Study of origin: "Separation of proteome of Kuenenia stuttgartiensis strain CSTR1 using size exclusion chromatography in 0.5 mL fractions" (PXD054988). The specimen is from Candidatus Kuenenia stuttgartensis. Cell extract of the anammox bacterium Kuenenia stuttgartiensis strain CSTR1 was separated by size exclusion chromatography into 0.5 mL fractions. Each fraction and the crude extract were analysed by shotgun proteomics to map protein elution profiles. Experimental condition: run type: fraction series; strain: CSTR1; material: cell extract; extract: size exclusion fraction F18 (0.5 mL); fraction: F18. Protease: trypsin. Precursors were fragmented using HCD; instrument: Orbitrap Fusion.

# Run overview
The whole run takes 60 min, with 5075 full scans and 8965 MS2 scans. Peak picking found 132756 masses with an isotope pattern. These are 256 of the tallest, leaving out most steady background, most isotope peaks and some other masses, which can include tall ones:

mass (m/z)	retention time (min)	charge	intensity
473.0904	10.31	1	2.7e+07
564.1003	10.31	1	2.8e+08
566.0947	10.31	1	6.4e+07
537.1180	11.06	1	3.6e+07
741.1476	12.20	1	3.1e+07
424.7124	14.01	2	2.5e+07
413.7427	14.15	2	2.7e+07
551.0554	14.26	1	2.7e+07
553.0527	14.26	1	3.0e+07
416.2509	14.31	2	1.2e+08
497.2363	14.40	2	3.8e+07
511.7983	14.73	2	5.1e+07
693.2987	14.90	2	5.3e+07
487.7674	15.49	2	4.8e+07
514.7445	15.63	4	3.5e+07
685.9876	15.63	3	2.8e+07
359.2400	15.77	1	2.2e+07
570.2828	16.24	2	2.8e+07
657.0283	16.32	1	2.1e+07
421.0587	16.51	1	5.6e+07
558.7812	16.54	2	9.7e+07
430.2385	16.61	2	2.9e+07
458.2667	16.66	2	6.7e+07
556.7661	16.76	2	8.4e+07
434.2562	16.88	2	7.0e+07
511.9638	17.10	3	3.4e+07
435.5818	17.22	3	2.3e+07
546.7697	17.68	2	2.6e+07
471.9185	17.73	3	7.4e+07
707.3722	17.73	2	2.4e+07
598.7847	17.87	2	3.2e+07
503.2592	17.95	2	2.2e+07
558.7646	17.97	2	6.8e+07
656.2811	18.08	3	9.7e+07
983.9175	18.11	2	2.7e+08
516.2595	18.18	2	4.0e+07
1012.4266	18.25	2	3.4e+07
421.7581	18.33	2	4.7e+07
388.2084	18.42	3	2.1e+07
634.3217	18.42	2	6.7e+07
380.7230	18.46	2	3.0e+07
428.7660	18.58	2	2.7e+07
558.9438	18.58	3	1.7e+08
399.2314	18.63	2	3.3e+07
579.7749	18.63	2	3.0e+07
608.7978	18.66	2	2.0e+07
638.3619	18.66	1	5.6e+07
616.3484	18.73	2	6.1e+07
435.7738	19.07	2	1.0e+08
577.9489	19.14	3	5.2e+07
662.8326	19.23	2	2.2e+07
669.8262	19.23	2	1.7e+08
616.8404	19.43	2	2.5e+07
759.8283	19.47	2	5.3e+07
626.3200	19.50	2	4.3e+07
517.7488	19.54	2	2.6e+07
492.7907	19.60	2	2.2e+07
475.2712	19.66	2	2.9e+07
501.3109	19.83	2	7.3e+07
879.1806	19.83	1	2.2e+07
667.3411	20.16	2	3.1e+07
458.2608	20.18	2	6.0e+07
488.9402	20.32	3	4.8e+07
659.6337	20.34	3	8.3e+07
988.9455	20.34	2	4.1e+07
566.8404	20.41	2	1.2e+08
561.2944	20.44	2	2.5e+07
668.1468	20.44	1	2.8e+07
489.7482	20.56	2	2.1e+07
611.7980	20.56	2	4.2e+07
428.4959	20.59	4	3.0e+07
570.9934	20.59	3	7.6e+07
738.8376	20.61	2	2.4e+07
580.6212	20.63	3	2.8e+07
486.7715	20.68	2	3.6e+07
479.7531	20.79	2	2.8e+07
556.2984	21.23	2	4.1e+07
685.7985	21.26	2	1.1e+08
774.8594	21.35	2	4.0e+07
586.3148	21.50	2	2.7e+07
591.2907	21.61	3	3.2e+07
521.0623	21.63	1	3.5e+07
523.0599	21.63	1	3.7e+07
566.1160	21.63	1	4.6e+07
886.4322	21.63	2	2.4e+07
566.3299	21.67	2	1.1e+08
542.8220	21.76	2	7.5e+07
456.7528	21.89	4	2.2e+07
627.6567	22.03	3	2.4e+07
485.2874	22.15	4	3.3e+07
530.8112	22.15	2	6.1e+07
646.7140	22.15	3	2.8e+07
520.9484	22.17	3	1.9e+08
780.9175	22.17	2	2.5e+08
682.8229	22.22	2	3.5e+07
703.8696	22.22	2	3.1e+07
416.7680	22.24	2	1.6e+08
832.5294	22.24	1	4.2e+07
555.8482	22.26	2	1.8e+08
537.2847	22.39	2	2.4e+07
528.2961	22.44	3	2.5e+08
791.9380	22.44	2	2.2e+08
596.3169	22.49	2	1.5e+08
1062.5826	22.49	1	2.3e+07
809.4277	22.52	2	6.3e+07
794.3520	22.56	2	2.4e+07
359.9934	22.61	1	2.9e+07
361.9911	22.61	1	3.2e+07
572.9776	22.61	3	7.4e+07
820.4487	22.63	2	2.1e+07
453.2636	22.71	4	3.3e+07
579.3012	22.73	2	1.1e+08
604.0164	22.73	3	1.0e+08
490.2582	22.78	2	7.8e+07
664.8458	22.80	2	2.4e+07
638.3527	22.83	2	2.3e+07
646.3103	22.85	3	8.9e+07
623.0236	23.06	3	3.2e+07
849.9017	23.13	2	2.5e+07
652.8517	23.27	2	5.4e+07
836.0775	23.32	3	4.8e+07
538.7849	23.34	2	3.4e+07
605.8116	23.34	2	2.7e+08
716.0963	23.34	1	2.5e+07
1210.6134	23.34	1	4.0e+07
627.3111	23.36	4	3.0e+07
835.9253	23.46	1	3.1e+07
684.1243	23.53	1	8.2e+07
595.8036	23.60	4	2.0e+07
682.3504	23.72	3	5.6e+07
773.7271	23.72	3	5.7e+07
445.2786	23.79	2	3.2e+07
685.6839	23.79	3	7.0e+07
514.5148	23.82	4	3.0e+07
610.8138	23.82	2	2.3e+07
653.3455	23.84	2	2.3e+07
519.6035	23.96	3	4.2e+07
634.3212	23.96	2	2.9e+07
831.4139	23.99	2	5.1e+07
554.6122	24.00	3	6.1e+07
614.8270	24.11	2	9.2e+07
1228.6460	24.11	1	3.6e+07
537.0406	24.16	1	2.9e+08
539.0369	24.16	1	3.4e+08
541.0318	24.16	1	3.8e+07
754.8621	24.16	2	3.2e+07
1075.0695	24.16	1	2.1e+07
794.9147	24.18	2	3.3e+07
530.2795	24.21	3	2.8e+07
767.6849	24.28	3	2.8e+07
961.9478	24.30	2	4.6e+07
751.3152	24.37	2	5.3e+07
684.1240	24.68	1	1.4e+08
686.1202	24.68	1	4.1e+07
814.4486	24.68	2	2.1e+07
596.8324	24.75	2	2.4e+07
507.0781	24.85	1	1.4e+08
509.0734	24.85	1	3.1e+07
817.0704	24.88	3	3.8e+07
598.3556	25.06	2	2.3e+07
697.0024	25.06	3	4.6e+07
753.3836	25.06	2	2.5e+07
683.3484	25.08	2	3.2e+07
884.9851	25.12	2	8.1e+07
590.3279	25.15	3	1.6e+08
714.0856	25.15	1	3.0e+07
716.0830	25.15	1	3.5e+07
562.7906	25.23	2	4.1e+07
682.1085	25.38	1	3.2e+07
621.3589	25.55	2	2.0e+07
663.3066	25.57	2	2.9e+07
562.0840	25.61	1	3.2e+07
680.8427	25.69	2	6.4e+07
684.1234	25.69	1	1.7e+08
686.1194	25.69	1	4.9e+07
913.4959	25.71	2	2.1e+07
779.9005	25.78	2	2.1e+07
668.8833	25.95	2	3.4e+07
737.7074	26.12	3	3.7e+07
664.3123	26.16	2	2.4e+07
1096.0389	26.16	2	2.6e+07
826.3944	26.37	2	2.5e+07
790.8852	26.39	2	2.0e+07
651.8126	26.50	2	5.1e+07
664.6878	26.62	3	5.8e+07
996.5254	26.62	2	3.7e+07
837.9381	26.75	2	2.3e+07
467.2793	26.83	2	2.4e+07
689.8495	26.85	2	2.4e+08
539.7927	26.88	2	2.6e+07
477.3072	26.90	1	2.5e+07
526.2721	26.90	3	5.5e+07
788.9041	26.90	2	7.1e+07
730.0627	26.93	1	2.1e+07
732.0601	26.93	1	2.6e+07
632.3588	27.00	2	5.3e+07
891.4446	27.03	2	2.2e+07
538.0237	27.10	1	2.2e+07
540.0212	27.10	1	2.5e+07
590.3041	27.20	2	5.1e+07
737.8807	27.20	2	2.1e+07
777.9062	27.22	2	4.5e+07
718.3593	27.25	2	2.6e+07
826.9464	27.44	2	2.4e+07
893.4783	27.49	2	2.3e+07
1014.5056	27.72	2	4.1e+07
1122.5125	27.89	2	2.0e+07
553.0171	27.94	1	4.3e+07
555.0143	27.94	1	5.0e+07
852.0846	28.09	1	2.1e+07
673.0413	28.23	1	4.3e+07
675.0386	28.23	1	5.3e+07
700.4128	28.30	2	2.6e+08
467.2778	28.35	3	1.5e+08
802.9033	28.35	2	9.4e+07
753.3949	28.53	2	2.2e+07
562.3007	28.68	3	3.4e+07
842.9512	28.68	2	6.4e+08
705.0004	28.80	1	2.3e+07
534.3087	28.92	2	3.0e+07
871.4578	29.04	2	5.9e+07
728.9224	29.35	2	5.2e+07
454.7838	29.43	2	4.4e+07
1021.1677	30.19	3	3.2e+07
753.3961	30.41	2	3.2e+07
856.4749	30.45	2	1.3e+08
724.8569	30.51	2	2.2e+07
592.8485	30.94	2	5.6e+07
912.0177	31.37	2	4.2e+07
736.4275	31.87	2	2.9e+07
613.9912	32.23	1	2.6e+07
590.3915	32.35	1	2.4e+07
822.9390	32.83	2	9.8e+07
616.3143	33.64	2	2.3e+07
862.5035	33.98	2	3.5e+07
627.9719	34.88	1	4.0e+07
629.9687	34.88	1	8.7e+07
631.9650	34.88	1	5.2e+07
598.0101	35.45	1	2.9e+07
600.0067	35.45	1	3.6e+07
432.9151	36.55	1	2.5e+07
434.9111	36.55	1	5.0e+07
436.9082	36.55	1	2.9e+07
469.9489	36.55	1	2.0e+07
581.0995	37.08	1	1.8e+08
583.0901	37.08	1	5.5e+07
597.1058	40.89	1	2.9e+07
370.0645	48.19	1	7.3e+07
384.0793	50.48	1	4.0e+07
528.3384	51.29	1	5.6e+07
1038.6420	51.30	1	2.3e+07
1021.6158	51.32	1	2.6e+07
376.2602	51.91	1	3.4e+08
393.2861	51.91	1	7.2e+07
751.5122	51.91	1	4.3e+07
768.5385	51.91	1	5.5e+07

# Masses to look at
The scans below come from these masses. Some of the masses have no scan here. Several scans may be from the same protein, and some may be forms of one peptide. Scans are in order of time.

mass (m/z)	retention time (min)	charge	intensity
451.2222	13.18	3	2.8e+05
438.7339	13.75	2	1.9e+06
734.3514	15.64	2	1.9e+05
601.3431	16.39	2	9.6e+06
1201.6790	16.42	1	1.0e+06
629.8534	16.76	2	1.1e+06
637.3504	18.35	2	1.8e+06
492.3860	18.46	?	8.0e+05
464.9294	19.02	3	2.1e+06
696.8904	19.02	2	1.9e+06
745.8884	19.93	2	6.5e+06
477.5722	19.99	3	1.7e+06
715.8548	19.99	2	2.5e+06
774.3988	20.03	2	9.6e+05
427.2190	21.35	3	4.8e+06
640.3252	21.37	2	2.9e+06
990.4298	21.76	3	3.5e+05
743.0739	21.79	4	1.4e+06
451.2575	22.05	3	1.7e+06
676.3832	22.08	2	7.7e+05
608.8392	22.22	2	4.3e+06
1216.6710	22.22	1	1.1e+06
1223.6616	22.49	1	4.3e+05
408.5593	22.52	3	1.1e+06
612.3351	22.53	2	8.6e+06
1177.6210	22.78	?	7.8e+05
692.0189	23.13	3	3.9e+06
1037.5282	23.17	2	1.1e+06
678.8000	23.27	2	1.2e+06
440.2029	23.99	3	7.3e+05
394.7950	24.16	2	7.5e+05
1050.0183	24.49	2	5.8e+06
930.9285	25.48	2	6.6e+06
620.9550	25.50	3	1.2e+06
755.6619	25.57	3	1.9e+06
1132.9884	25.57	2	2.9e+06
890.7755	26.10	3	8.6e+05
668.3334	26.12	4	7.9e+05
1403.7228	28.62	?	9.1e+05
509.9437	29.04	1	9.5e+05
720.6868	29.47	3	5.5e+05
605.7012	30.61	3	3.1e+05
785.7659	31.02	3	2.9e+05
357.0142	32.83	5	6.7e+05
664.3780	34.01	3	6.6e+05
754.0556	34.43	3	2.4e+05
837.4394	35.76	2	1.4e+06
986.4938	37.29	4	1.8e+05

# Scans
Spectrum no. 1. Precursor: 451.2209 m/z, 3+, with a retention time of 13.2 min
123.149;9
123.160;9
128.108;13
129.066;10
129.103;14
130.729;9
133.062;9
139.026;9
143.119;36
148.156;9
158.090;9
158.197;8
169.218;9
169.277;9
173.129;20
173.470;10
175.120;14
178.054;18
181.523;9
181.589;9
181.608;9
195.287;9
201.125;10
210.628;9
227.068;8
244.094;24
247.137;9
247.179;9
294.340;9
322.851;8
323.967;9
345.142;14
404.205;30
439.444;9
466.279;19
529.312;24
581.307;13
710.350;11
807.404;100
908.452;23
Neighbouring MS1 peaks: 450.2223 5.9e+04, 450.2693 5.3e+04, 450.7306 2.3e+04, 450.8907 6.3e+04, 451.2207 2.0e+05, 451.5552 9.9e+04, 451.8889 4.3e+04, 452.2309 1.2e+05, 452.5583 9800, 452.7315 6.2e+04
Annotation:
175.120 y1 +R
466.279 y3 +KY
581.307 y4 +D
710.350 y5 +E
807.404 y6 +P
404.205 y6^2
908.452 y7 +T
201.125 b2 +VT
173.129 a2
244.094 internal DQ
345.142 internal TDQ
First choice: VTDQTPEDKYR - 99%

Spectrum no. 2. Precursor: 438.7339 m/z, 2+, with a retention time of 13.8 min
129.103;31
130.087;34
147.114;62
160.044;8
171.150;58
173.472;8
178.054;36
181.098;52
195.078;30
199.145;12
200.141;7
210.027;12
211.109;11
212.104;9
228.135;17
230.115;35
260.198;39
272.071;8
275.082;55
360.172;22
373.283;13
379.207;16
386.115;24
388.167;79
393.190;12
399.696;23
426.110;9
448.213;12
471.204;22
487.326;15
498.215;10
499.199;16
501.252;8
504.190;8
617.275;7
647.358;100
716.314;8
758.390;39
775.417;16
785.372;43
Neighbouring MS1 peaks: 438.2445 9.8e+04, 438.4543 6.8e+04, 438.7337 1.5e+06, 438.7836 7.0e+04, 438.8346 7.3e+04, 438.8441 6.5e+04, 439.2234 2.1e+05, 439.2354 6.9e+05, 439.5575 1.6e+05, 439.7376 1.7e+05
Annotation:
147.114 y1 +K
260.198 y2 +I
373.283 y3 +I
487.326 y4 +N
647.358 y5 +C(+57.02)
775.417 y6 +Q
230.115 b2 +TQ
504.190 b4 +C(+57.02)N
617.275 b5 +I
129.103 y1-H2O
130.087 y1-NH3
758.390 y6-NH3
212.104 b2-H2O
388.167 internal C(+57.02)NI
501.252 internal C(+57.02)NII
First choice: TQC(+57.02)NIIK - 99%

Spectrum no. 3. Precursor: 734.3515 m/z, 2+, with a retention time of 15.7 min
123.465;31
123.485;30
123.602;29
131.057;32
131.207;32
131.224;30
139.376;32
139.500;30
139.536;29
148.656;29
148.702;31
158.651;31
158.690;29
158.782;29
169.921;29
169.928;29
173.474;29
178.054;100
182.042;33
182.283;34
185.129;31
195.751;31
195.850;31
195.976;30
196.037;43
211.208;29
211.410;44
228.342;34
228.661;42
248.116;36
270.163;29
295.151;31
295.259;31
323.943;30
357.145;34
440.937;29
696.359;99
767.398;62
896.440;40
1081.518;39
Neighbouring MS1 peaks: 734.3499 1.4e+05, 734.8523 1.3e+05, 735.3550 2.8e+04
Annotation:
696.359 y6
767.398 y7 +A
896.440 y8 +E
1081.518 y10 +GQ
185.129 b2 +LA
First choice: LADSGQEAPSYTTK - 90%

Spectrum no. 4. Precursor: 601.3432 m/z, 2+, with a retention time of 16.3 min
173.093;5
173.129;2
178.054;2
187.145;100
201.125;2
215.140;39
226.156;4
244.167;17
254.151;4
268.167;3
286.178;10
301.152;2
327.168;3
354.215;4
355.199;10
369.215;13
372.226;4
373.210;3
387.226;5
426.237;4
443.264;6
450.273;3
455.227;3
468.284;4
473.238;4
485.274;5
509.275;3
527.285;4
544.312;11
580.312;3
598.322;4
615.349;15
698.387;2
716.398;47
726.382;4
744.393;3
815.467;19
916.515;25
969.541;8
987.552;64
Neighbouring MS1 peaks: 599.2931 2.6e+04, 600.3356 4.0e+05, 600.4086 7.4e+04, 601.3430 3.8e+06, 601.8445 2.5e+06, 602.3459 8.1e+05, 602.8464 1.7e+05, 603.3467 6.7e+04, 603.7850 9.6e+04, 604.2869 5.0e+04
Annotation:
244.167 y2 +PK
372.226 y3 +Q
443.264 y4 +A
544.312 y5 +T
615.349 y6 +A
716.398 y7 +T
815.467 y8 +V
916.515 y9 +T
987.552 y10 +A
215.140 b2 +TI
286.178 b3 +A
387.226 b4 +T
226.156 y2-H2O
354.215 y3-H2O
355.199 y3-NH3
426.237 y4-NH3
527.285 y5-NH3
598.322 y6-NH3
698.387 y7-H2O
969.541 y10-H2O
485.274 y10-H2O^2
268.167 b3-H2O
369.215 b4-H2O
468.284 b5-H2O
187.145 a2
173.093 internal AT
173.129 internal TV-CO
201.125 internal TV
301.152 internal TAQ
373.210 internal ATVT
First choice: TIATVTATAQPK - 99%

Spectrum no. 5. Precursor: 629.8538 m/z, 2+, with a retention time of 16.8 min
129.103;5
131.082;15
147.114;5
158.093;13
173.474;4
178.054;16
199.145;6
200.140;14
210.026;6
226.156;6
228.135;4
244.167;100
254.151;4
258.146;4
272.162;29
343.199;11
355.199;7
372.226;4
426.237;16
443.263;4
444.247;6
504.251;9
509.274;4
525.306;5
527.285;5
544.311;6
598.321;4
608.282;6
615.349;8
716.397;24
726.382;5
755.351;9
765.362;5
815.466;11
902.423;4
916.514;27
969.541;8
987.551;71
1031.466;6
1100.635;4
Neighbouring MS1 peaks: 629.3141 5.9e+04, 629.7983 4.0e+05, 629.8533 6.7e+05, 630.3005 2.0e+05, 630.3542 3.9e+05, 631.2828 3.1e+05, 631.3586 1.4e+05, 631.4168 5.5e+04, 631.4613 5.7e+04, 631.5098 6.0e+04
Compared with scan 4, this peptide measures about 57.02 Da heavier. Shared peaks include scan 4's y3, y4, y5, y6, y7, y8, y9 and y10. Shifted by that mass: scan 4's b2 to 272.162, b3 to 343.199, b4 to 444.247.
Annotation:
147.114 y1 +K
244.167 y2 +P
372.226 y3 +Q
443.263 y4 +A
544.311 y5 +T
615.349 y6 +A
716.397 y7 +T
815.466 y8 +V
916.514 y9 +T
987.551 y10 +A
1100.635 y11 +I
272.162 b2 +(+57.02)-TI
343.199 b3 +A
444.247 b4 +T
129.103 y1-H2O
226.156 y2-H2O
355.199 y3-NH3
527.285 y5-NH3
598.321 y6-NH3
969.541 y10-H2O
254.151 b2-H2O
426.237 b4-H2O
525.306 b5-H2O
131.082 a1
First choice: (+57.02)-TIATVTATAQPK - 80%

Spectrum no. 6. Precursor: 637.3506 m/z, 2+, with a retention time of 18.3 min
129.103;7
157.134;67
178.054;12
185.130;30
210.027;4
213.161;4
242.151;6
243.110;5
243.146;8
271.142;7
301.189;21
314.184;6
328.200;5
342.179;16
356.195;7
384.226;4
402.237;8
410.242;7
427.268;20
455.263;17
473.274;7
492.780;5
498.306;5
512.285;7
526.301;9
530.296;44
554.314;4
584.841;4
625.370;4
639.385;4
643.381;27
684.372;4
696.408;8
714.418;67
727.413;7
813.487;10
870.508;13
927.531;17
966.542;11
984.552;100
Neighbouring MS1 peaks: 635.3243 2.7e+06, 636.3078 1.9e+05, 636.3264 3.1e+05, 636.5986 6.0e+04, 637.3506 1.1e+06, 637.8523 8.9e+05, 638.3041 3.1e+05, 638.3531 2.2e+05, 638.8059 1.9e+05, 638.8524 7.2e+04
Annotation: none made
First choice: no confident match

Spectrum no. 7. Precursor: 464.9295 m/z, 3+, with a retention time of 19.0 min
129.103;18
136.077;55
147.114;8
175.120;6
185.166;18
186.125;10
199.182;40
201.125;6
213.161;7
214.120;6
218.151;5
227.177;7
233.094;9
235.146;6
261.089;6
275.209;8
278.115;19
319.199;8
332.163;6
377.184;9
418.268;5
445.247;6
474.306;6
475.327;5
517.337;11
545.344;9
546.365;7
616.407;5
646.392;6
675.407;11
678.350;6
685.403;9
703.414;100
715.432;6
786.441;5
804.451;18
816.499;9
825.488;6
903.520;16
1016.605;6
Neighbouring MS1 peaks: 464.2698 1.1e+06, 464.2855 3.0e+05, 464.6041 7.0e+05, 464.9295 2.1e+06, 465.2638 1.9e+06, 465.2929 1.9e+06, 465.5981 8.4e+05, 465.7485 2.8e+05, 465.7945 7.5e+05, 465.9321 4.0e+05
Annotation:
147.114 y1 +K
275.209 y2 +K
475.327 y4 +TV
546.365 y5 +A
675.407 y6 +E
804.451 y7 +E
903.520 y8 +V
1016.605 y9 +I
278.115 b2 +YN
377.184 b3 +V
129.103 y1-H2O
786.441 y7-H2O
261.089 b2-NH3
136.077 Y immonium
First choice: YNVIVEEATVKK - 99%
Apparently also in the isolation window: LKTGDYPVVVTAK (3+, m/z 464.27): y2 218.151, y3 319.199, y4 418.268, y5 517.337, y6 616.407, b6 678.350

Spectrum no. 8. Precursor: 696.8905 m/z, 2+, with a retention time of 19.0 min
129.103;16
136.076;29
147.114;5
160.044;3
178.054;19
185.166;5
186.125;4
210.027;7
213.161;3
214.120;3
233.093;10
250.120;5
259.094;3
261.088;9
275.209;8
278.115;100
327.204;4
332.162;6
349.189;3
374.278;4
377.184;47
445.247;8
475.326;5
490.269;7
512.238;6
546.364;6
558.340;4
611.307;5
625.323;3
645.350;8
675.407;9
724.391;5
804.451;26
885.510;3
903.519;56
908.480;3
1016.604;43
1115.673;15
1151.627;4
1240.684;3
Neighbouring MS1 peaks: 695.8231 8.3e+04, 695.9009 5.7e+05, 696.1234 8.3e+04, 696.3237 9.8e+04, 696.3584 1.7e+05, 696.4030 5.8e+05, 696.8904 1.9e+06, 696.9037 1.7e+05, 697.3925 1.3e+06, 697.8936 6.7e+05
The same neutral mass as scan 7, in a different charge state and at about the same time. Shared peaks include scan 7's y1, y2, y4, y5, y6, y7, y8 and y9.
Annotation:
147.114 y1 +K
275.209 y2 +K
374.278 y3 +V
475.326 y4 +T
546.364 y5 +A
675.407 y6 +E
804.451 y7 +E
903.519 y8 +V
1016.604 y9 +I
1115.673 y10 +V
558.340 y10^2
278.115 b2 +YN
377.184 b3 +V
490.269 b4 +I
129.103 y1-H2O
885.510 y8-H2O
261.088 b2-NH3
250.120 a2
349.189 a3
185.166 internal VI-CO
186.125 internal NV-CO
213.161 internal VI
214.120 internal NV
259.094 internal EE
327.204 internal NVI
136.076 Y immonium
First choice: YNVIVEEATVKK - 99%

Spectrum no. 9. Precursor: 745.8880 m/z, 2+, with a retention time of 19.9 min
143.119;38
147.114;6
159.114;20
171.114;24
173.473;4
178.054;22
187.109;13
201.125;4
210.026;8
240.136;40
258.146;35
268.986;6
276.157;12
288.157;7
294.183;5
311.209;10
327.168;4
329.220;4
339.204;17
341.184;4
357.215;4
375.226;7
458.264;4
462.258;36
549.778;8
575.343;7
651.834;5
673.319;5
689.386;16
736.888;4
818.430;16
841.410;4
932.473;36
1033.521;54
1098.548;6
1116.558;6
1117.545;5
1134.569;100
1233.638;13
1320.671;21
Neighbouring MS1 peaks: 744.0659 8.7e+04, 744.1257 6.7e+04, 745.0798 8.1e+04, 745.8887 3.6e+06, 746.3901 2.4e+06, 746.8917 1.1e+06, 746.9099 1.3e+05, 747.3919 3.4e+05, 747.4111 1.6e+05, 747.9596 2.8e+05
Annotation:
147.114 y1 +K
276.157 y2 +E
375.226 y3 +V
462.258 y4 +S
575.343 y5 +I
689.386 y6 +N
818.430 y7 +E
932.473 y8 +N
1033.521 y9 +T
1134.569 y10 +T
1233.638 y11 +V
1320.671 y12 +S
171.114 b2 +GI
258.146 b3 +S
357.215 b4 +V
458.264 b5 +T
1116.558 b11
1117.545 y10-NH3
651.834 y12-H2O^2
240.136 b3-H2O
339.204 b4-H2O
1098.548 b11-H2O
143.119 a2
329.220 a4
736.888 precursor-H2O^2
159.114 internal SV-CO
187.109 internal SV
201.125 internal IS
288.157 internal SVT
First choice: GISVTTNENISVEK - 99%

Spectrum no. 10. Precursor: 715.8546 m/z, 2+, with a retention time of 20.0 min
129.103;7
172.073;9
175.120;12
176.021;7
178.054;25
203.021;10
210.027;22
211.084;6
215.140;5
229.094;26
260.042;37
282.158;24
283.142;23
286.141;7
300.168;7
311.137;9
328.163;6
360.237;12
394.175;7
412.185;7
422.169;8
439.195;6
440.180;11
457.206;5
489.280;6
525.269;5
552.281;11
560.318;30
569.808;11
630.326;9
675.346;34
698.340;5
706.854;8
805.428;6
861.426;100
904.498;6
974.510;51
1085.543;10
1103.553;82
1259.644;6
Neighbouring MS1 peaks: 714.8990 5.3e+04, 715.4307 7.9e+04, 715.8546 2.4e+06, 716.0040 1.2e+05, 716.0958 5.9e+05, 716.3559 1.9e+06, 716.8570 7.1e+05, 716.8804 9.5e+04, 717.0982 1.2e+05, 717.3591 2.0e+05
Annotation:
175.120 y1 +R
360.237 y3 +GK
489.280 y4 +E
560.318 y5 +A
675.346 y6 +D
861.426 y7 +W
974.510 y8 +I
1103.553 y9 +E
552.281 y9^2
1259.644 y11 +GV
630.326 y11^2
172.073 b2 +GN
229.094 b3 +G
328.163 b4 +V
457.206 b5 +E
1085.543 y9-H2O
211.084 b3-H2O
311.137 b4-NH3
439.195 b5-H2O
440.180 b5-NH3
300.168 a4
706.854 precursor-H2O^2
286.141 internal GVE
First choice: GNGVEIWDAEGKR - 99%

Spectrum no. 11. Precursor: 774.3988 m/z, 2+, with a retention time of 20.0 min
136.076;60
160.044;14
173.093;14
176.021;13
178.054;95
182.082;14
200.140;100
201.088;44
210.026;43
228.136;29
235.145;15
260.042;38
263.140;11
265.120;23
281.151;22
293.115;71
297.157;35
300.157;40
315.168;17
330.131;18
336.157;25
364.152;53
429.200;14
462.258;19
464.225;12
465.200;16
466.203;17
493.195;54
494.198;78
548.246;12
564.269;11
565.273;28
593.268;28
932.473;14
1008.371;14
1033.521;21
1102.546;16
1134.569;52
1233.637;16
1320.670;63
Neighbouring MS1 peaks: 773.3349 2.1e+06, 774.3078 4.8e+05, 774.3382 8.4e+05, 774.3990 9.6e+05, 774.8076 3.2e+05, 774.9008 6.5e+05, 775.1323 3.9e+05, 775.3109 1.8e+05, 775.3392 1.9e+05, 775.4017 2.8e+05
Annotation:
462.258 y4
932.473 y8
1033.521 y9 +T
1134.569 y10 +T
1233.637 y11 +V
1320.670 y12 +S
228.136 b2 +(+57.02)-GI
315.168 b3 +S
297.157 b3-H2O
200.140 a2
First choice: (+57.02)-GISVTTNENISVEK - 30%

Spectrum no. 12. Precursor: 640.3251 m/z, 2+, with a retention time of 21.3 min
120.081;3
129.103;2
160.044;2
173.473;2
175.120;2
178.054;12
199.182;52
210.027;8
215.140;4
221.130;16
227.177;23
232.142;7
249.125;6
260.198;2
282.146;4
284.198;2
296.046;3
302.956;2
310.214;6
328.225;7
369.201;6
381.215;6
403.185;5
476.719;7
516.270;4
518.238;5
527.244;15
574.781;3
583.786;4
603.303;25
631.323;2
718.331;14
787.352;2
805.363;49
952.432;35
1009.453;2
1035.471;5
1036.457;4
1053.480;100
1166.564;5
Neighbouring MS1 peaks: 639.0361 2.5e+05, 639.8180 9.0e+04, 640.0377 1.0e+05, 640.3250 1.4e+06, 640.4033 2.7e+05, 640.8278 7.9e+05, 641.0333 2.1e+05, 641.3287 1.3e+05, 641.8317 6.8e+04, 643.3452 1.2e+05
Annotation:
175.120 y1 +R
232.142 y2 +G
369.201 y3 +H
516.270 y4 +F
603.303 y5 +S
718.331 y6 +D
805.363 y7 +S
403.185 y7^2
952.432 y8 +F
476.719 y8^2
1053.480 y9 +T
527.244 y9^2
1166.564 y10 +I
583.786 y10^2
227.177 b2 +II
328.225 b3 +T
787.352 y7-H2O
1035.471 y9-H2O
1036.457 y9-NH3
518.238 y9-H2O^2
574.781 y10-H2O^2
310.214 b3-H2O
199.182 a2
631.323 precursor-H2O^2
215.140 internal IT
221.130 internal TF-CO
249.125 internal TF
120.081 F immonium
First choice: IITFSDSFHGR - 99%

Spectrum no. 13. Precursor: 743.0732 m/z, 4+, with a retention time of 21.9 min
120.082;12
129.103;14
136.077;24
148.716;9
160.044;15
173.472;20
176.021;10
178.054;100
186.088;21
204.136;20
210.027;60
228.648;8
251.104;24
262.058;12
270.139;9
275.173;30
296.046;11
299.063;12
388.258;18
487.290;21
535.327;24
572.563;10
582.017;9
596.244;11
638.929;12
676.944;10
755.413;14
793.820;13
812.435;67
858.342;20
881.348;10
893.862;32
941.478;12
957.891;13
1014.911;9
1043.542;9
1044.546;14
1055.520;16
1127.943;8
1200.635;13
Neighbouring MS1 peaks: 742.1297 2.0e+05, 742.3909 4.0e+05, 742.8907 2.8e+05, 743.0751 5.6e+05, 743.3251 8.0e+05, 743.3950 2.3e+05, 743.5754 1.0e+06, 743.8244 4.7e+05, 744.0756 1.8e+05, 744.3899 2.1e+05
Annotation:
204.136 y2 +GK
275.173 y3 +A
388.258 y4 +L
535.327 y5 +F
755.413 y7 +GY
812.435 y8 +G
941.478 y9 +E
1055.520 y10 +N
881.348 b7
793.820 b13^2
858.342 b14^2 +E
572.563 b14^3
893.862 b15^2 +A
596.244 b15^3
957.891 b16^2 +Q
638.929 b16^3
1014.911 b17^2 +N
676.944 b17^3
129.103 y1-H2O
1127.943 b20-NH3^2
251.104 a2
120.082 F immonium
136.077 Y immonium
First choice: DYTHSNYSQEHSHEAQNEGGYFLAGK - 90%

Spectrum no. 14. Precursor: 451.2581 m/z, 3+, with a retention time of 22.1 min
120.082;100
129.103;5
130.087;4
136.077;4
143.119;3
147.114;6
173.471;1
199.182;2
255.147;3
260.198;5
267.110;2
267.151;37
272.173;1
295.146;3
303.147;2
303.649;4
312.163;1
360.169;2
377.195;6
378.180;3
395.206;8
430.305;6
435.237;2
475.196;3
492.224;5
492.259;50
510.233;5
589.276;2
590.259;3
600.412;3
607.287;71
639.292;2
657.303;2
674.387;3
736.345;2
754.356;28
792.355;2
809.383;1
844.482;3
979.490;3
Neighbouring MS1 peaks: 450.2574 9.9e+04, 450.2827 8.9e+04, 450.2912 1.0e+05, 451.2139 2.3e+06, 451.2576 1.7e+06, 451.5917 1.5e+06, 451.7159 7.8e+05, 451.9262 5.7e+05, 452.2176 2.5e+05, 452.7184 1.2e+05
Annotation:
147.114 y1 +K
260.198 y2 +L
430.305 y4 +GI
600.412 y6 +GL
844.482 y8 +DE
395.206 b3 +KEH
312.163 b5^2 +ID
809.383 b7 +EG
979.490 b9 +LG
129.103 y1-H2O
130.087 y1-NH3
377.195 b3-H2O
378.180 b3-NH3
303.649 b5-NH3^2
792.355 b7-NH3
First choice: KEHIDEGLGILK - 90%

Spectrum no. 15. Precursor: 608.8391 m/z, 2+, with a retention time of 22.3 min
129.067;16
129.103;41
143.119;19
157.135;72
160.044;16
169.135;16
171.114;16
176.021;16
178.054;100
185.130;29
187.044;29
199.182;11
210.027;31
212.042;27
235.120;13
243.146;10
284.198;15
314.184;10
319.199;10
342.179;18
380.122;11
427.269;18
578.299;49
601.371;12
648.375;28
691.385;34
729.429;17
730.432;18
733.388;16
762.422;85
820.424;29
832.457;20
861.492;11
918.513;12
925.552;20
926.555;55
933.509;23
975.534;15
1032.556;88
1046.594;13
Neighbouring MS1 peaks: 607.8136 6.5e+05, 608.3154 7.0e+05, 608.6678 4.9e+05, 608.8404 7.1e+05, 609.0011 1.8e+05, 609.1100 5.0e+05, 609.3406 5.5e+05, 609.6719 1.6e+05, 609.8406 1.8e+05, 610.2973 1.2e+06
Annotation:
319.199 y3 +TAK
578.299 y6 +GAM
691.385 y7 +I
762.422 y8 +A
861.492 y9 +V
918.513 y10 +G
975.534 y11 +G
1032.556 y12 +G
185.130 b2 +AL
129.103 y1-H2O
157.135 a2
284.198 internal VAI
First choice: ALGGGVAIGAMTAK - 99%

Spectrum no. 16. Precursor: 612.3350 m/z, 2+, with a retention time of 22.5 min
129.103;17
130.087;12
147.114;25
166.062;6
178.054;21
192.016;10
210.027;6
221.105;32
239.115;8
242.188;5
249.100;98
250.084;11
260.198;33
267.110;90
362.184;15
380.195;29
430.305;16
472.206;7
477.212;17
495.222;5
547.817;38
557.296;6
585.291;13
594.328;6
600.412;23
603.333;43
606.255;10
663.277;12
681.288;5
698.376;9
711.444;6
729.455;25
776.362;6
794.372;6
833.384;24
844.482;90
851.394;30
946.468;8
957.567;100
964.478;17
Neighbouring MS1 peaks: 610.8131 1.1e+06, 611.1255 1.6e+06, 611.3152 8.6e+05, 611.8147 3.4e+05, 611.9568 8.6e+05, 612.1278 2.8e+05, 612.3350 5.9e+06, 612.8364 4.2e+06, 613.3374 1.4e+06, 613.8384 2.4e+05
Against scan 14, the neutral mass is about 128.10 Da lighter. Recurring here: that scan's y1, y2, y4, y6 and y8. Moved by the same mass: scan 14's b3 to 267.110 (b2 here), b7 to 681.288 (b6 here), b9 to 851.394 (b8 here).
Annotation:
147.114 y1 +K
260.198 y2 +L
430.305 y4 +GI
600.412 y6 +GL
729.455 y7 +E
844.482 y8 +D
957.567 y9 +I
547.817 y10^2 +H
267.110 b2 +EH
380.195 b3 +I
495.222 b4 +D
681.288 b6 +EG
794.372 b7 +L
851.394 b8 +G
964.478 b9 +I
129.103 y1-H2O
130.087 y1-NH3
242.188 y2-H2O
711.444 y7-H2O
249.100 b2-H2O
362.184 b3-H2O
477.212 b4-H2O
606.255 b5-H2O
663.277 b6-H2O
776.362 b7-H2O
833.384 b8-H2O
946.468 b9-H2O
239.115 a2
603.333 precursor-H2O^2
First choice: EHIDEGLGILK - 99%

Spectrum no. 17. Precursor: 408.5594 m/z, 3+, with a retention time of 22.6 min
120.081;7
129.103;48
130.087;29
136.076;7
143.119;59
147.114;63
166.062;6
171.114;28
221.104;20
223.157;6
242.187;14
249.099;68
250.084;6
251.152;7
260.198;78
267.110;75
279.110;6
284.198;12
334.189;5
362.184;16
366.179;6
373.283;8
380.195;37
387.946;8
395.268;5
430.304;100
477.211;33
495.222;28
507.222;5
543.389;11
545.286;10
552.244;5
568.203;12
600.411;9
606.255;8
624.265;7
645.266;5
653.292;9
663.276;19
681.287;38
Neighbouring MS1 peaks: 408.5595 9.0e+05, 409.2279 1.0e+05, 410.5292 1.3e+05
Same neutral mass as scan 16, at another charge and at about the same time. Shared peaks include scan 16's b2, b3, b4, b6, y1, y2, y4 and y6.
Annotation:
147.114 y1 +K
260.198 y2 +L
373.283 y3 +I
430.304 y4 +G
543.389 y5 +L
600.411 y6 +G
267.110 b2 +EH
380.195 b3 +I
495.222 b4 +D
624.265 b5 +E
681.287 b6 +G
129.103 y1-H2O
130.087 y1-NH3
242.187 y2-H2O
249.099 b2-H2O
362.184 b3-H2O
477.211 b4-H2O
606.255 b5-H2O
663.276 b6-H2O
653.292 a6
143.119 internal GL-CO
171.114 internal GL
223.157 internal HI-CO
251.152 internal HI
284.198 internal LGI
366.179 internal HID
First choice: EHIDEGLGILK - 99%

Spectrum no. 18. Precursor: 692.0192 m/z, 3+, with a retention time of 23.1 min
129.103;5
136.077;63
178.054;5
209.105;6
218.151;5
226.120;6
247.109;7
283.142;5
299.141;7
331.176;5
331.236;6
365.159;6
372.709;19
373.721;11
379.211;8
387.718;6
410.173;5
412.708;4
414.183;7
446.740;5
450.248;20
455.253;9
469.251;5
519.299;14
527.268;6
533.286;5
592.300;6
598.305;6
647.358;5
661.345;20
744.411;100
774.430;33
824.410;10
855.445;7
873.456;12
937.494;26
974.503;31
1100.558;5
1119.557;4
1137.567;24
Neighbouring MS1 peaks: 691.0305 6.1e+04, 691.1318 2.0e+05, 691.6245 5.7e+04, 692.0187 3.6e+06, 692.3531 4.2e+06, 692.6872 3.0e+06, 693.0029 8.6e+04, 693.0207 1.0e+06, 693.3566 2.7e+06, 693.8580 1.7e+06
Annotation:
218.151 y2 +AK
331.236 y3 +L
519.299 y5 +GM
647.358 y6 +Q
744.411 y7 +P
372.709 y7^2
873.456 y8 +E
974.503 y9 +T
1137.567 y10 +Y
379.211 b3 +LQH
450.248 b4 +A
661.345 b6 +PN
331.176 b6^2
774.430 b7 +I
387.718 b7^2
937.494 b8 +Y
469.251 b8^2
1100.558 b9 +Y
129.103 y1-H2O
855.445 y8-H2O
1119.557 y10-H2O
592.300 b10-H2O^2
209.105 internal HA
226.120 internal PQ
283.142 internal APN
414.183 internal PQGM
527.268 internal PQGML
598.305 internal PQGMLA
136.077 Y immonium
First choice: LQHAPNIYYTEPQGMLAK - 99%

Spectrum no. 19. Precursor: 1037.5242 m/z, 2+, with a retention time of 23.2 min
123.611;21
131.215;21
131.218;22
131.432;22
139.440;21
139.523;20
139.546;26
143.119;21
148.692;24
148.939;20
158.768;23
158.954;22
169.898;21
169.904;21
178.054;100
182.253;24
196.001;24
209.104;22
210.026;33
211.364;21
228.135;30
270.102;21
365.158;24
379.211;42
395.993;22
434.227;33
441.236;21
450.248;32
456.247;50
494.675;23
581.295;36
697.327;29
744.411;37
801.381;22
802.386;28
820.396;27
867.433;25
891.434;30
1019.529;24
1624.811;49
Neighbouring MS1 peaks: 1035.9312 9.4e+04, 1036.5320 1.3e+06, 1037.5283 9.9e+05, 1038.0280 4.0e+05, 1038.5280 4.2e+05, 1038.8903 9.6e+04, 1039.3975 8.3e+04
Same neutral mass as scan 18, at another charge and at about the same time. The peaks in common include that scan's b3, b4 and y7.
Annotation:
744.411 y7
1624.811 y14
379.211 b3 +LQH
450.248 b4 +A
First choice: LQHAPNIYYTEPQGMLAK - 60%

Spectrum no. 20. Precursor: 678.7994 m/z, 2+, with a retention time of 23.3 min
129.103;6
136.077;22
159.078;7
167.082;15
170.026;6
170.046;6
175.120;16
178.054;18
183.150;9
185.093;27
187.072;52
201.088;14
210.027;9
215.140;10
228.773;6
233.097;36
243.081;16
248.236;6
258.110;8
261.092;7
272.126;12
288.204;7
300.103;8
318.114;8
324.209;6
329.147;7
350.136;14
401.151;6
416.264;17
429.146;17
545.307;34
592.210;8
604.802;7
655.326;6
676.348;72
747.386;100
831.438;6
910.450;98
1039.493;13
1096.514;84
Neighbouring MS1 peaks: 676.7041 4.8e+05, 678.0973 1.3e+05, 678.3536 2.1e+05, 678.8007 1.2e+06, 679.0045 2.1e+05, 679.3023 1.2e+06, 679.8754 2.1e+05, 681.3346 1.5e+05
Annotation:
175.120 y1 +R
288.204 y2 +L
416.264 y3 +Q
545.307 y4 +E
676.348 y5 +M
747.386 y6 +A
910.450 y7 +Y
1039.493 y8 +E
1096.514 y9 +G
261.092 b2 +EM
318.114 b3 +G
243.081 b2-H2O
300.103 b3-H2O
429.146 b4-H2O
592.210 b5-H2O
233.097 a2
159.078 internal GE-CO
187.072 internal GE
258.110 internal EQ
350.136 internal GEY
136.077 Y immonium
First choice: EMGEYAMEQLR - 99%

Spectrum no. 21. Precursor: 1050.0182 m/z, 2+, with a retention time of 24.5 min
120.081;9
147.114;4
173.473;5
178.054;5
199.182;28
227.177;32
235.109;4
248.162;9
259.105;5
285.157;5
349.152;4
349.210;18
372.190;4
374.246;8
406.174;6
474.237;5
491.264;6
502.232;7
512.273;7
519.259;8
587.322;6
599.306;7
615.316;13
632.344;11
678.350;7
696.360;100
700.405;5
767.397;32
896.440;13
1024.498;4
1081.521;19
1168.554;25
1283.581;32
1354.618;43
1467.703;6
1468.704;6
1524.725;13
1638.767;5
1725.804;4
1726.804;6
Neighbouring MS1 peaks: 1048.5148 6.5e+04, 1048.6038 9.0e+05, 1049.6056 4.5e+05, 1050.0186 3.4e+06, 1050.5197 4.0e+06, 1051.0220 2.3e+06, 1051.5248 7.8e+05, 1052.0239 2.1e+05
Against scan 3, this peptide measures about 631.33 Da heavier. The peaks in common include that scan's y6, y7, y8 and y10.
Annotation:
147.114 y1 +K
248.162 y2 +T
349.210 y3 +T
512.273 y4 +Y
599.306 y5 +S
696.360 y6 +P
767.397 y7 +A
896.440 y8 +E
1024.498 y9 +Q
1081.521 y10 +G
1168.554 y11 +S
1283.581 y12 +D
1354.618 y13 +A
1467.703 y14 +L
1524.725 y15 +G
1638.767 y16 +N
1725.804 y17 +S
227.177 b2 +II
374.246 b3 +F
632.344 b6 +SNG
678.350 y6-H2O
615.316 b6-NH3
199.182 a2
235.109 internal FS
259.105 internal SNG
285.157 internal NGL
349.152 internal FSN
372.190 internal SNGL
406.174 internal FSNG
120.081 F immonium
1468.704 y14 iso1
1726.804 y17 iso1
First choice: IIFSNGLADSGQEAPSYTTK - 99%

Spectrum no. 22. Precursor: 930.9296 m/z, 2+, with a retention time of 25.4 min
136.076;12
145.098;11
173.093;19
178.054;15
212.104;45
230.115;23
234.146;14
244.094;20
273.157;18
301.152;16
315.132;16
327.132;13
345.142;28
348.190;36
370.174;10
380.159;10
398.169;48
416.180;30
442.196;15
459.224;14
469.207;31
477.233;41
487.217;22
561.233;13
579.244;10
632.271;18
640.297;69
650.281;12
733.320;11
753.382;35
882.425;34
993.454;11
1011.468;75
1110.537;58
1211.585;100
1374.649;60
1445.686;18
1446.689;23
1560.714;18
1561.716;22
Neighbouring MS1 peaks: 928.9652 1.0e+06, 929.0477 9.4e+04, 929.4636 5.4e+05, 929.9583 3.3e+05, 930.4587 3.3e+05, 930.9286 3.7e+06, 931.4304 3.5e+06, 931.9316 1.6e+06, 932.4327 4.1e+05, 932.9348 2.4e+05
Annotation:
234.146 y2 +SK
348.190 y3 +N
477.233 y4 +E
640.297 y5 +Y
753.382 y6 +L
882.425 y7 +E
1011.468 y8 +E
1110.537 y9 +V
1211.585 y10 +T
1374.649 y11 +Y
1445.686 y12 +A
1560.714 y13 +D
173.093 b2 +AT
230.115 b3 +G
301.152 b4 +A
416.180 b5 +D
487.217 b6 +A
650.281 b7 +Y
459.224 y4-H2O
993.454 y8-H2O
212.104 b3-H2O
398.169 b5-H2O
469.207 b6-H2O
632.271 b7-H2O
733.320 b8-H2O
145.098 a2
273.157 a4
244.094 internal EN
315.132 internal GADA
345.142 internal TGAD
136.076 Y immonium
1446.689 y12 iso1
1561.716 y13 iso1
First choice: ATGADAYTVEELYENSK - 99%

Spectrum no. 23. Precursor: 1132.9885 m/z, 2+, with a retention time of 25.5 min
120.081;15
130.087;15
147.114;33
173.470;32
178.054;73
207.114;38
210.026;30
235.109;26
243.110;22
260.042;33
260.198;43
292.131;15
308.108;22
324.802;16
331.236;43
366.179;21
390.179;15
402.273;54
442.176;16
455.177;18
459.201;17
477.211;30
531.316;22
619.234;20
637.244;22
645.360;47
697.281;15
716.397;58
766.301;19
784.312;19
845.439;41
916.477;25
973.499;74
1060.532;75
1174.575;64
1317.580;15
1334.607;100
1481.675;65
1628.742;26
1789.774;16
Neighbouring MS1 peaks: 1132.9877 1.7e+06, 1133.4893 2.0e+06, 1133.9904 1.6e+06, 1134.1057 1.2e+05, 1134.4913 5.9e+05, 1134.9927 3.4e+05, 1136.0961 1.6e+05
Annotation:
147.114 y1 +K
260.198 y2 +I
331.236 y3 +A
402.273 y4 +A
531.316 y5 +E
645.360 y6 +N
716.397 y7 +A
845.439 y8 +E
916.477 y9 +A
973.499 y10 +G
1060.532 y11 +S
1174.575 y12 +N
1334.607 y13 +C(+57.02)
1481.675 y14 +F
1628.742 y15 +F
235.109 b2 +SF
292.131 b3 +G
477.211 b5 +GQ
637.244 b6 +C(+57.02)
784.312 b7 +F
130.087 y1-NH3
1317.580 y13-NH3
459.201 b5-H2O
619.234 b6-H2O
766.301 b7-H2O
207.114 a2
243.110 internal GGQ
308.108 internal C(+57.02)F
390.179 internal FGGQ
455.177 internal C(+57.02)FF
120.081 F immonium
First choice: SFGGQC(+57.02)FFC(+57.02)NSGAEANEAAIK - 99%

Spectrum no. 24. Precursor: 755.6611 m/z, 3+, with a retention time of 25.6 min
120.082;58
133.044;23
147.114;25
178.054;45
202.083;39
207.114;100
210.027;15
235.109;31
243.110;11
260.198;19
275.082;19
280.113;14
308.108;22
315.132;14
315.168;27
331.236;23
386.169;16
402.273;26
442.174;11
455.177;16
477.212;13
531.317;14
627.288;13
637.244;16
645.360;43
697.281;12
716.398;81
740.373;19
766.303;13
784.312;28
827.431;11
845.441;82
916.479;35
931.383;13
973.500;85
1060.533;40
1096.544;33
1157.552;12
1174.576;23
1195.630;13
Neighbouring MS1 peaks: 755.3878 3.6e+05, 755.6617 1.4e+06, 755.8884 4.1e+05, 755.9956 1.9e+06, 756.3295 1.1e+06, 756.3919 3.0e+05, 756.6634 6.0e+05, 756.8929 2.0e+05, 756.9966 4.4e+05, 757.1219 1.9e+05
The same neutral mass as scan 23, in a different charge state and at about the same time. Shared peaks include that scan's y5, y6, y7, y8, y9, y10, y11 and y12.
Annotation:
147.114 y1 +K
260.198 y2 +I
331.236 y3 +A
402.273 y4 +A
531.317 y5 +E
645.360 y6 +N
716.398 y7 +A
845.441 y8 +E
916.479 y9 +A
973.500 y10 +G
1060.533 y11 +S
1174.576 y12 +N
235.109 b2 +SF
477.212 b5 +GGQ
637.244 b6 +C(+57.02)
784.312 b7 +F
931.383 b8 +F
827.431 y8-H2O
1157.552 y12-NH3
766.303 b7-H2O
207.114 a2
202.083 internal NS
243.110 internal GGQ
275.082 internal C(+57.02)N
280.113 internal C(+57.02)F-CO
308.108 internal C(+57.02)F
315.132 internal EAN
386.169 internal AEAN
455.177 internal C(+57.02)FF
120.082 F immonium
133.044 C(cam) immonium
First choice: SFGGQC(+57.02)FFC(+57.02)NSGAEANEAAIK - 99%

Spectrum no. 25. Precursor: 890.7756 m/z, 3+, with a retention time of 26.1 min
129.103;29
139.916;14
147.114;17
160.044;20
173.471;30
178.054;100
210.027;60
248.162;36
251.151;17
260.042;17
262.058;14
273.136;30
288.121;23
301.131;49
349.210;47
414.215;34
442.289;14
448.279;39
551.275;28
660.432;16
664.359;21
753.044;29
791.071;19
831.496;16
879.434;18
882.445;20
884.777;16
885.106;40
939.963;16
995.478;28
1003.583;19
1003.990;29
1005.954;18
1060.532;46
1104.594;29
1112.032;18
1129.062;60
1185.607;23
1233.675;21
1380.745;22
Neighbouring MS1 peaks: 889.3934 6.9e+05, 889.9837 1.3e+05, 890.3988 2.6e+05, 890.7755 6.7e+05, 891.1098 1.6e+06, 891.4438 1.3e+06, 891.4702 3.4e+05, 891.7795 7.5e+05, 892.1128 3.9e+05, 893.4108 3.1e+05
Annotation:
147.114 y1 +K
248.162 y2 +T
349.210 y3 +T
448.279 y4 +V
660.432 y6 +LV
1104.594 y10
882.445 y17^2
939.963 y18^2 +D
1003.990 y19^2 +Q
1060.532 y20^2 +L
1129.062 y21^2 +H
753.044 y21^3
1185.607 y22^2 +L
301.131 b2 +NW
414.215 b3 +L
551.275 b4 +H
664.359 b5 +L
1005.954 b18^2
1112.032 b20^2 +LV
129.103 y1-H2O
995.478 y19-NH3^2
273.136 a2
884.777 precursor-H2O^3
885.106 precursor-NH3^3
251.151 internal LH
First choice: NWLHLQDGSGSQDKNNTDLVVTTK - 99%
Apparently also in the isolation window: TEGIFTETAGGVTVAVTK (2+, m/z 890.97): b3 288.121, y9 831.496, y11 1003.583, y13 1233.675, y14 1380.745

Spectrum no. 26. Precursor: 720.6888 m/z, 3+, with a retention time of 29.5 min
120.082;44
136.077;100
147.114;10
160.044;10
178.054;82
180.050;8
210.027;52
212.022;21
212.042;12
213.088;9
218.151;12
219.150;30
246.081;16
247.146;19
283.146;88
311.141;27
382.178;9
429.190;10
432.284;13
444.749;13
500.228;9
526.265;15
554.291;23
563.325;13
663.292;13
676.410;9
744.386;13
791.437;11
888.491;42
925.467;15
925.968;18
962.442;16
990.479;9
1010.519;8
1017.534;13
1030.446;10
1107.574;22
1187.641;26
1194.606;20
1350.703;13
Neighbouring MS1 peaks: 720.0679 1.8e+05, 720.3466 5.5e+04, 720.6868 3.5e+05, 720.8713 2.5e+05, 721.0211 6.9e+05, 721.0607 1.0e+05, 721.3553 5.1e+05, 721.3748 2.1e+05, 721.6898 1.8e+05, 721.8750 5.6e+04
Annotation:
147.114 y1 +K
218.151 y2 +A
432.284 y4 +TL
563.325 y5 +M
676.410 y6 +I
791.437 y7 +D
888.491 y8 +P
444.749 y8^2
1017.534 y9 +E
1187.641 y11 +GI
1350.703 y12 +Y
744.386 y13^2 +H
925.467 y16^2 +AYQ
311.141 b2 +YF
382.178 b3 +A
1030.446 b8
990.479 y17-NH3^2
283.146 a2
213.088 internal PD
429.190 internal YQH
500.228 internal AYQH
120.082 F immonium
136.077 Y immonium
925.968 y16^2 iso1
First choice: YFAYQHYGIEPDIMTLAK - 99%

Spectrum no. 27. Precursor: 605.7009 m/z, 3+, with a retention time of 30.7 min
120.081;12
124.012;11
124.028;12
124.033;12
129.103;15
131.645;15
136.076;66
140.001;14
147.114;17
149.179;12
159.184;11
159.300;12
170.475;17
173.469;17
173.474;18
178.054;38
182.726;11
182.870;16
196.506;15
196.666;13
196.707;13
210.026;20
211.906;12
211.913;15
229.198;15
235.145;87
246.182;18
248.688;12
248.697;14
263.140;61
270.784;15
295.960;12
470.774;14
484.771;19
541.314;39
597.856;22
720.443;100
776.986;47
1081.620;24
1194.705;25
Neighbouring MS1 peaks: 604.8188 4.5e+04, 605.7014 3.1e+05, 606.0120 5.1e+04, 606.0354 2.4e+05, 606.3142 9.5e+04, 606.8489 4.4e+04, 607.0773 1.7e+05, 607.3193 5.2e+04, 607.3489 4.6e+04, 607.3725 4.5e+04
Annotation:
147.114 y1 +K
246.182 y2 +V
720.443 y12^2
776.986 y13^2 +I
263.140 b2 +YV
129.103 y1-H2O
235.145 a2
136.076 Y immonium
First choice: YVIPNYIRNPILLVK - 85%

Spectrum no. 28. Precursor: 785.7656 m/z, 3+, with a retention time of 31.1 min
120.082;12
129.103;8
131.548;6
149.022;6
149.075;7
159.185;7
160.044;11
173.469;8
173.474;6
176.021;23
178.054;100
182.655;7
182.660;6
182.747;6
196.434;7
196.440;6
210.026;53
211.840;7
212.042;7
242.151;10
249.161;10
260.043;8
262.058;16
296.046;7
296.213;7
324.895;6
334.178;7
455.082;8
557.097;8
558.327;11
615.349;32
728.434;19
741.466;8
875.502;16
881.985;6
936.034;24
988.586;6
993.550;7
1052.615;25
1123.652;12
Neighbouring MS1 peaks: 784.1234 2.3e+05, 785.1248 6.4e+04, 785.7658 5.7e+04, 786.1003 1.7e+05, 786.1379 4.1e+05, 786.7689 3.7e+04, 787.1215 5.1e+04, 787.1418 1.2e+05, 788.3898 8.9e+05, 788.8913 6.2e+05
Annotation:
558.327 y6
615.349 y7 +G
728.434 y8 +L
875.502 y9 +F
988.586 y10 +L
936.034 y18^2
993.550 y19^2 +D
242.151 b3 +AGL
129.103 y1-H2O
120.082 F immonium
First choice: AGLQDPNRPIGTFLFLGPTGVGK - 90%

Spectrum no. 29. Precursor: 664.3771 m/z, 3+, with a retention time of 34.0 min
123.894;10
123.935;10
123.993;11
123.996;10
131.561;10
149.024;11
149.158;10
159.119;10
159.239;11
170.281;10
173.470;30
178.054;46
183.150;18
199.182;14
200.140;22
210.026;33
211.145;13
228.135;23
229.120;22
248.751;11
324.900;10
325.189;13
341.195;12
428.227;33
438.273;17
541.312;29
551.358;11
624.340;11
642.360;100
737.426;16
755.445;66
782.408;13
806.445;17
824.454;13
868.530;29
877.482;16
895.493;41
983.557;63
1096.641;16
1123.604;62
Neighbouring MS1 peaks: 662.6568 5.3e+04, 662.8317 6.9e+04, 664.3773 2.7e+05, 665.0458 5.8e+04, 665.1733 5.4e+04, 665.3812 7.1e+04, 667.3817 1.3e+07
Annotation:
341.195 y3 +GHK
428.227 y4 +S
541.312 y5 +L
642.360 y6 +T
755.445 y7 +L
868.530 y8 +L
983.557 y9 +D
1096.641 y10 +I
211.145 b2 +IP
438.273 b4 +IN
551.358 b5 +L
737.426 b7 +AD
824.454 b8 +S
895.493 b9 +A
1123.604 b11 +ID
806.445 b8-H2O
877.482 b9-H2O
183.150 a2
200.140 internal IN-CO
228.135 internal IN
229.120 internal ID
325.189 internal PIN
624.340 internal PINLAD
First choice: IPINLADSAIDLLTLSGHK - 95%

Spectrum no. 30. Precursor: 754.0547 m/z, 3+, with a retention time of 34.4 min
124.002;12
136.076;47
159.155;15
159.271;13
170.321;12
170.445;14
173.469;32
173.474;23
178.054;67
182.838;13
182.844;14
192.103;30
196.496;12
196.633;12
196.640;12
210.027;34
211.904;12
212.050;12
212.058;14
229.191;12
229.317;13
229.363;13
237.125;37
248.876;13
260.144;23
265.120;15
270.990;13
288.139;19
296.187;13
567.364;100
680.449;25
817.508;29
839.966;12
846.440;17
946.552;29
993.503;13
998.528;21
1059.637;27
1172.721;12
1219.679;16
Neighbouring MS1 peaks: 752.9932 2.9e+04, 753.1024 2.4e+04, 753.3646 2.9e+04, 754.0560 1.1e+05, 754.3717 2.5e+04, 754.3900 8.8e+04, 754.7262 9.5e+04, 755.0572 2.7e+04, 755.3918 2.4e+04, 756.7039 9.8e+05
Annotation:
567.364 y5
680.449 y6 +L
817.508 y7 +H
946.552 y8 +E
1059.637 y9 +I
1172.721 y10 +I
839.966 y14^2
998.528 y17^2 +TTD
265.120 b2 +YT
237.125 a2
136.076 Y immonium
First choice: YTTTDDVEYIIEHLPPVVR - 90%

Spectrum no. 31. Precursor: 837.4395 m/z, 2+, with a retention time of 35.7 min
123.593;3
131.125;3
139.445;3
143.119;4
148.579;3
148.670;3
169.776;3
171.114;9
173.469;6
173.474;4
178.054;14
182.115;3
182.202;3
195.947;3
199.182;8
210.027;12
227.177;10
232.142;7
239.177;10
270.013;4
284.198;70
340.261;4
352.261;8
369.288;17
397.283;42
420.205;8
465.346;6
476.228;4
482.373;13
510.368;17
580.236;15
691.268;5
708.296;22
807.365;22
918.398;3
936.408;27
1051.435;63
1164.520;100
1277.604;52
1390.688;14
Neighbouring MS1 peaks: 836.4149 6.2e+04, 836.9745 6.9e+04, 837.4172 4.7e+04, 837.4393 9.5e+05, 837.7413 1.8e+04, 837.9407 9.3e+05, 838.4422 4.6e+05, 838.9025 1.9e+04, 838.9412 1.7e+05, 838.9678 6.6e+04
Annotation:
232.142 y2 +GR
420.205 y4 +GM
580.236 y5 +C(+57.02)
708.296 y6 +Q
807.365 y7 +V
936.408 y8 +E
1051.435 y9 +D
1164.520 y10 +L
1277.604 y11 +I
1390.688 y12 +L
171.114 b2 +GL
284.198 b3 +L
397.283 b4 +L
510.368 b5 +I
691.268 y6-NH3
918.398 y8-H2O
143.119 a2
369.288 a4
482.373 a5
199.182 internal LL-CO
227.177 internal LL
340.261 internal LLL
First choice: GLLLILDEVQC(+57.02)GMGR - 99%

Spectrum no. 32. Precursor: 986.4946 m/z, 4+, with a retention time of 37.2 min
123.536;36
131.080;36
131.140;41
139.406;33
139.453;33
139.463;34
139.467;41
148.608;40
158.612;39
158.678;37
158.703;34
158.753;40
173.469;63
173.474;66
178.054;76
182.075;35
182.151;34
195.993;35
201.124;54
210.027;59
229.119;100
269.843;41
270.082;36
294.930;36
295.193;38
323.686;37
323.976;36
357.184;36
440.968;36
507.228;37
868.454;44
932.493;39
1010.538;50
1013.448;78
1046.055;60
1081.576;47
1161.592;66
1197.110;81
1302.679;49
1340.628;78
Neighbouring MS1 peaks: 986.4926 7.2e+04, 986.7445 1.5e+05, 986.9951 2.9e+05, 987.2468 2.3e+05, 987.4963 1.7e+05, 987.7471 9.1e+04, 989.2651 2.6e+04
Annotation:
932.493 y16^2
1010.538 y18^2 +GV
1046.055 y19^2 +A
1081.576 y20^2 +A
1161.592 y21^2 +C(+57.02)
1197.110 y22^2 +A
868.454 y24^3 +PL
229.119 b2 +DL
1340.628 b14
201.124 a2
First choice: DLVPGSHASTFGGNPLAC(+57.02)AAGVAVFETIEKENLLDNTK - 60%

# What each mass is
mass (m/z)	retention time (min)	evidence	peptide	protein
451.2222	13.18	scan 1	VTDQTPEDKYR	clpB
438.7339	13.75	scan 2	TQC(+57.02)NIIK	argD
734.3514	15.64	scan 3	LADSGQEAPSYTTK	Exported protein (Q1Q637)
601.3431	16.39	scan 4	TIATVTATAQPK	argD
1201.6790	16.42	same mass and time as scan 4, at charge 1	TIATVTATAQPK	argD
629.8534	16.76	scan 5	(+57.02)-TIATVTATAQPK (uncertain)	argD, if the peptide is right
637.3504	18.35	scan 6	unknown	-
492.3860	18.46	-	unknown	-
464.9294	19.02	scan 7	YNVIVEEATVKK	Exported protein (Q1Q637)
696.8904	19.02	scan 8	YNVIVEEATVKK	Exported protein (Q1Q637)
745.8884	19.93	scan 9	GISVTTNENISVEK	Exported protein (Q1Q637)
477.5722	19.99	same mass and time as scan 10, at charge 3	GNGVEIWDAEGKR	argD
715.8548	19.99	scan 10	GNGVEIWDAEGKR	argD
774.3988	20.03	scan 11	(+57.02)-GISVTTNENISVEK (only a guess)	Exported protein (Q1Q637), if the peptide is right
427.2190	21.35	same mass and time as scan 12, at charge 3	IITFSDSFHGR	argD
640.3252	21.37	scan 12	IITFSDSFHGR	argD
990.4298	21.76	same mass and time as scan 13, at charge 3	DYTHSNYSQEHSHEAQNEGGYFLAGK	Exported protein (Q1Q637)
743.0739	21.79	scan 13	DYTHSNYSQEHSHEAQNEGGYFLAGK	Exported protein (Q1Q637)
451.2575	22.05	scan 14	KEHIDEGLGILK	argD
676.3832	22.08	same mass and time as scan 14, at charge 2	KEHIDEGLGILK	argD
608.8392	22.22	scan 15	ALGGGVAIGAMTAK	argD
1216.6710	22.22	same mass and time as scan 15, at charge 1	ALGGGVAIGAMTAK	argD
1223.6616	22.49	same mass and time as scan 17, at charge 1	EHIDEGLGILK	argD
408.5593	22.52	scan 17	EHIDEGLGILK	argD
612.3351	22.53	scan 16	EHIDEGLGILK	argD
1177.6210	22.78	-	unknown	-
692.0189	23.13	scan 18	LQHAPNIYYTEPQGMLAK	argD
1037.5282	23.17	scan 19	LQHAPNIYYTEPQGMLAK (uncertain)	argD, if the peptide is right
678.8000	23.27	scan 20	EMGEYAMEQLR	argD
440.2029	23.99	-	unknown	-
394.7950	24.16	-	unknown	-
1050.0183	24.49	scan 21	IIFSNGLADSGQEAPSYTTK	Exported protein (Q1Q637)
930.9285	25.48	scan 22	ATGADAYTVEELYENSK	Exported protein (Q1Q637)
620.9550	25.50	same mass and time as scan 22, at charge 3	ATGADAYTVEELYENSK	Exported protein (Q1Q637)
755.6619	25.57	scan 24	SFGGQC(+57.02)FFC(+57.02)NSGAEANEAAIK	argD
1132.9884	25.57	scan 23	SFGGQC(+57.02)FFC(+57.02)NSGAEANEAAIK	argD
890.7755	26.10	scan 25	NWLHLQDGSGSQDKNNTDLVVTTK	Exported protein (Q1Q637)
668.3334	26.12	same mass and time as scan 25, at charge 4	NWLHLQDGSGSQDKNNTDLVVTTK	Exported protein (Q1Q637)
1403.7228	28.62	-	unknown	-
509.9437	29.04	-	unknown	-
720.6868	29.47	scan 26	YFAYQHYGIEPDIMTLAK	argD
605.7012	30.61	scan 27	YVIPNYIRNPILLVK	argD
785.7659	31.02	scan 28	AGLQDPNRPIGTFLFLGPTGVGK	clpB
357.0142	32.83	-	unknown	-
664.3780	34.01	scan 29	IPINLADSAIDLLTLSGHK	nifS
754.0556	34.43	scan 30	YTTTDDVEYIIEHLPPVVR	nifS
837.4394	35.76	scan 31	GLLLILDEVQC(+57.02)GMGR	argD
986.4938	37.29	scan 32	DLVPGSHASTFGGNPLAC(+57.02)AAGVAVFETIEKENLLDNTK (uncertain)	argD, if the peptide is right

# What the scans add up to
- Scans 1 and 28: 2 peptides of Chaperone protein ClpB (clpB, Q1PWY3, Kuenenia stuttgartiensis). These scans cover residues 152-162 and 595-617 of its 864 residues.
- Scans 2, 4, 10, 12, 14, 15, 16, 17, 18, 20, 23, 24, 26, 27 and 31: 13 peptides of Acetylornithine aminotransferase (argD, Q1PX83, Kuenenia stuttgartiensis). These scans cover residues 13-40, 71-88, 94-114, 128-150, 214-228, 232-263, 307-317, 321-327 and 376-387 of its 393 residues. Scans 5, 19 and 32 may belong here too.
- Scans 3, 7, 8, 9, 13, 21, 22 and 25: 7 peptides of Exported protein (KsCSTR_37890, Q1Q637, Kuenenia stuttgartiensis). These scans cover residues 37-62, 122-141, 145-175, 199-222 and 249-260 of its 260 residues. Scan 11 may belong here too.
- Scans 29 and 30: 2 peptides of Cysteine desulfurase (nifS, Q1Q2D8, Kuenenia stuttgartiensis). These scans cover residues 183-201 and 356-374 of its 397 residues.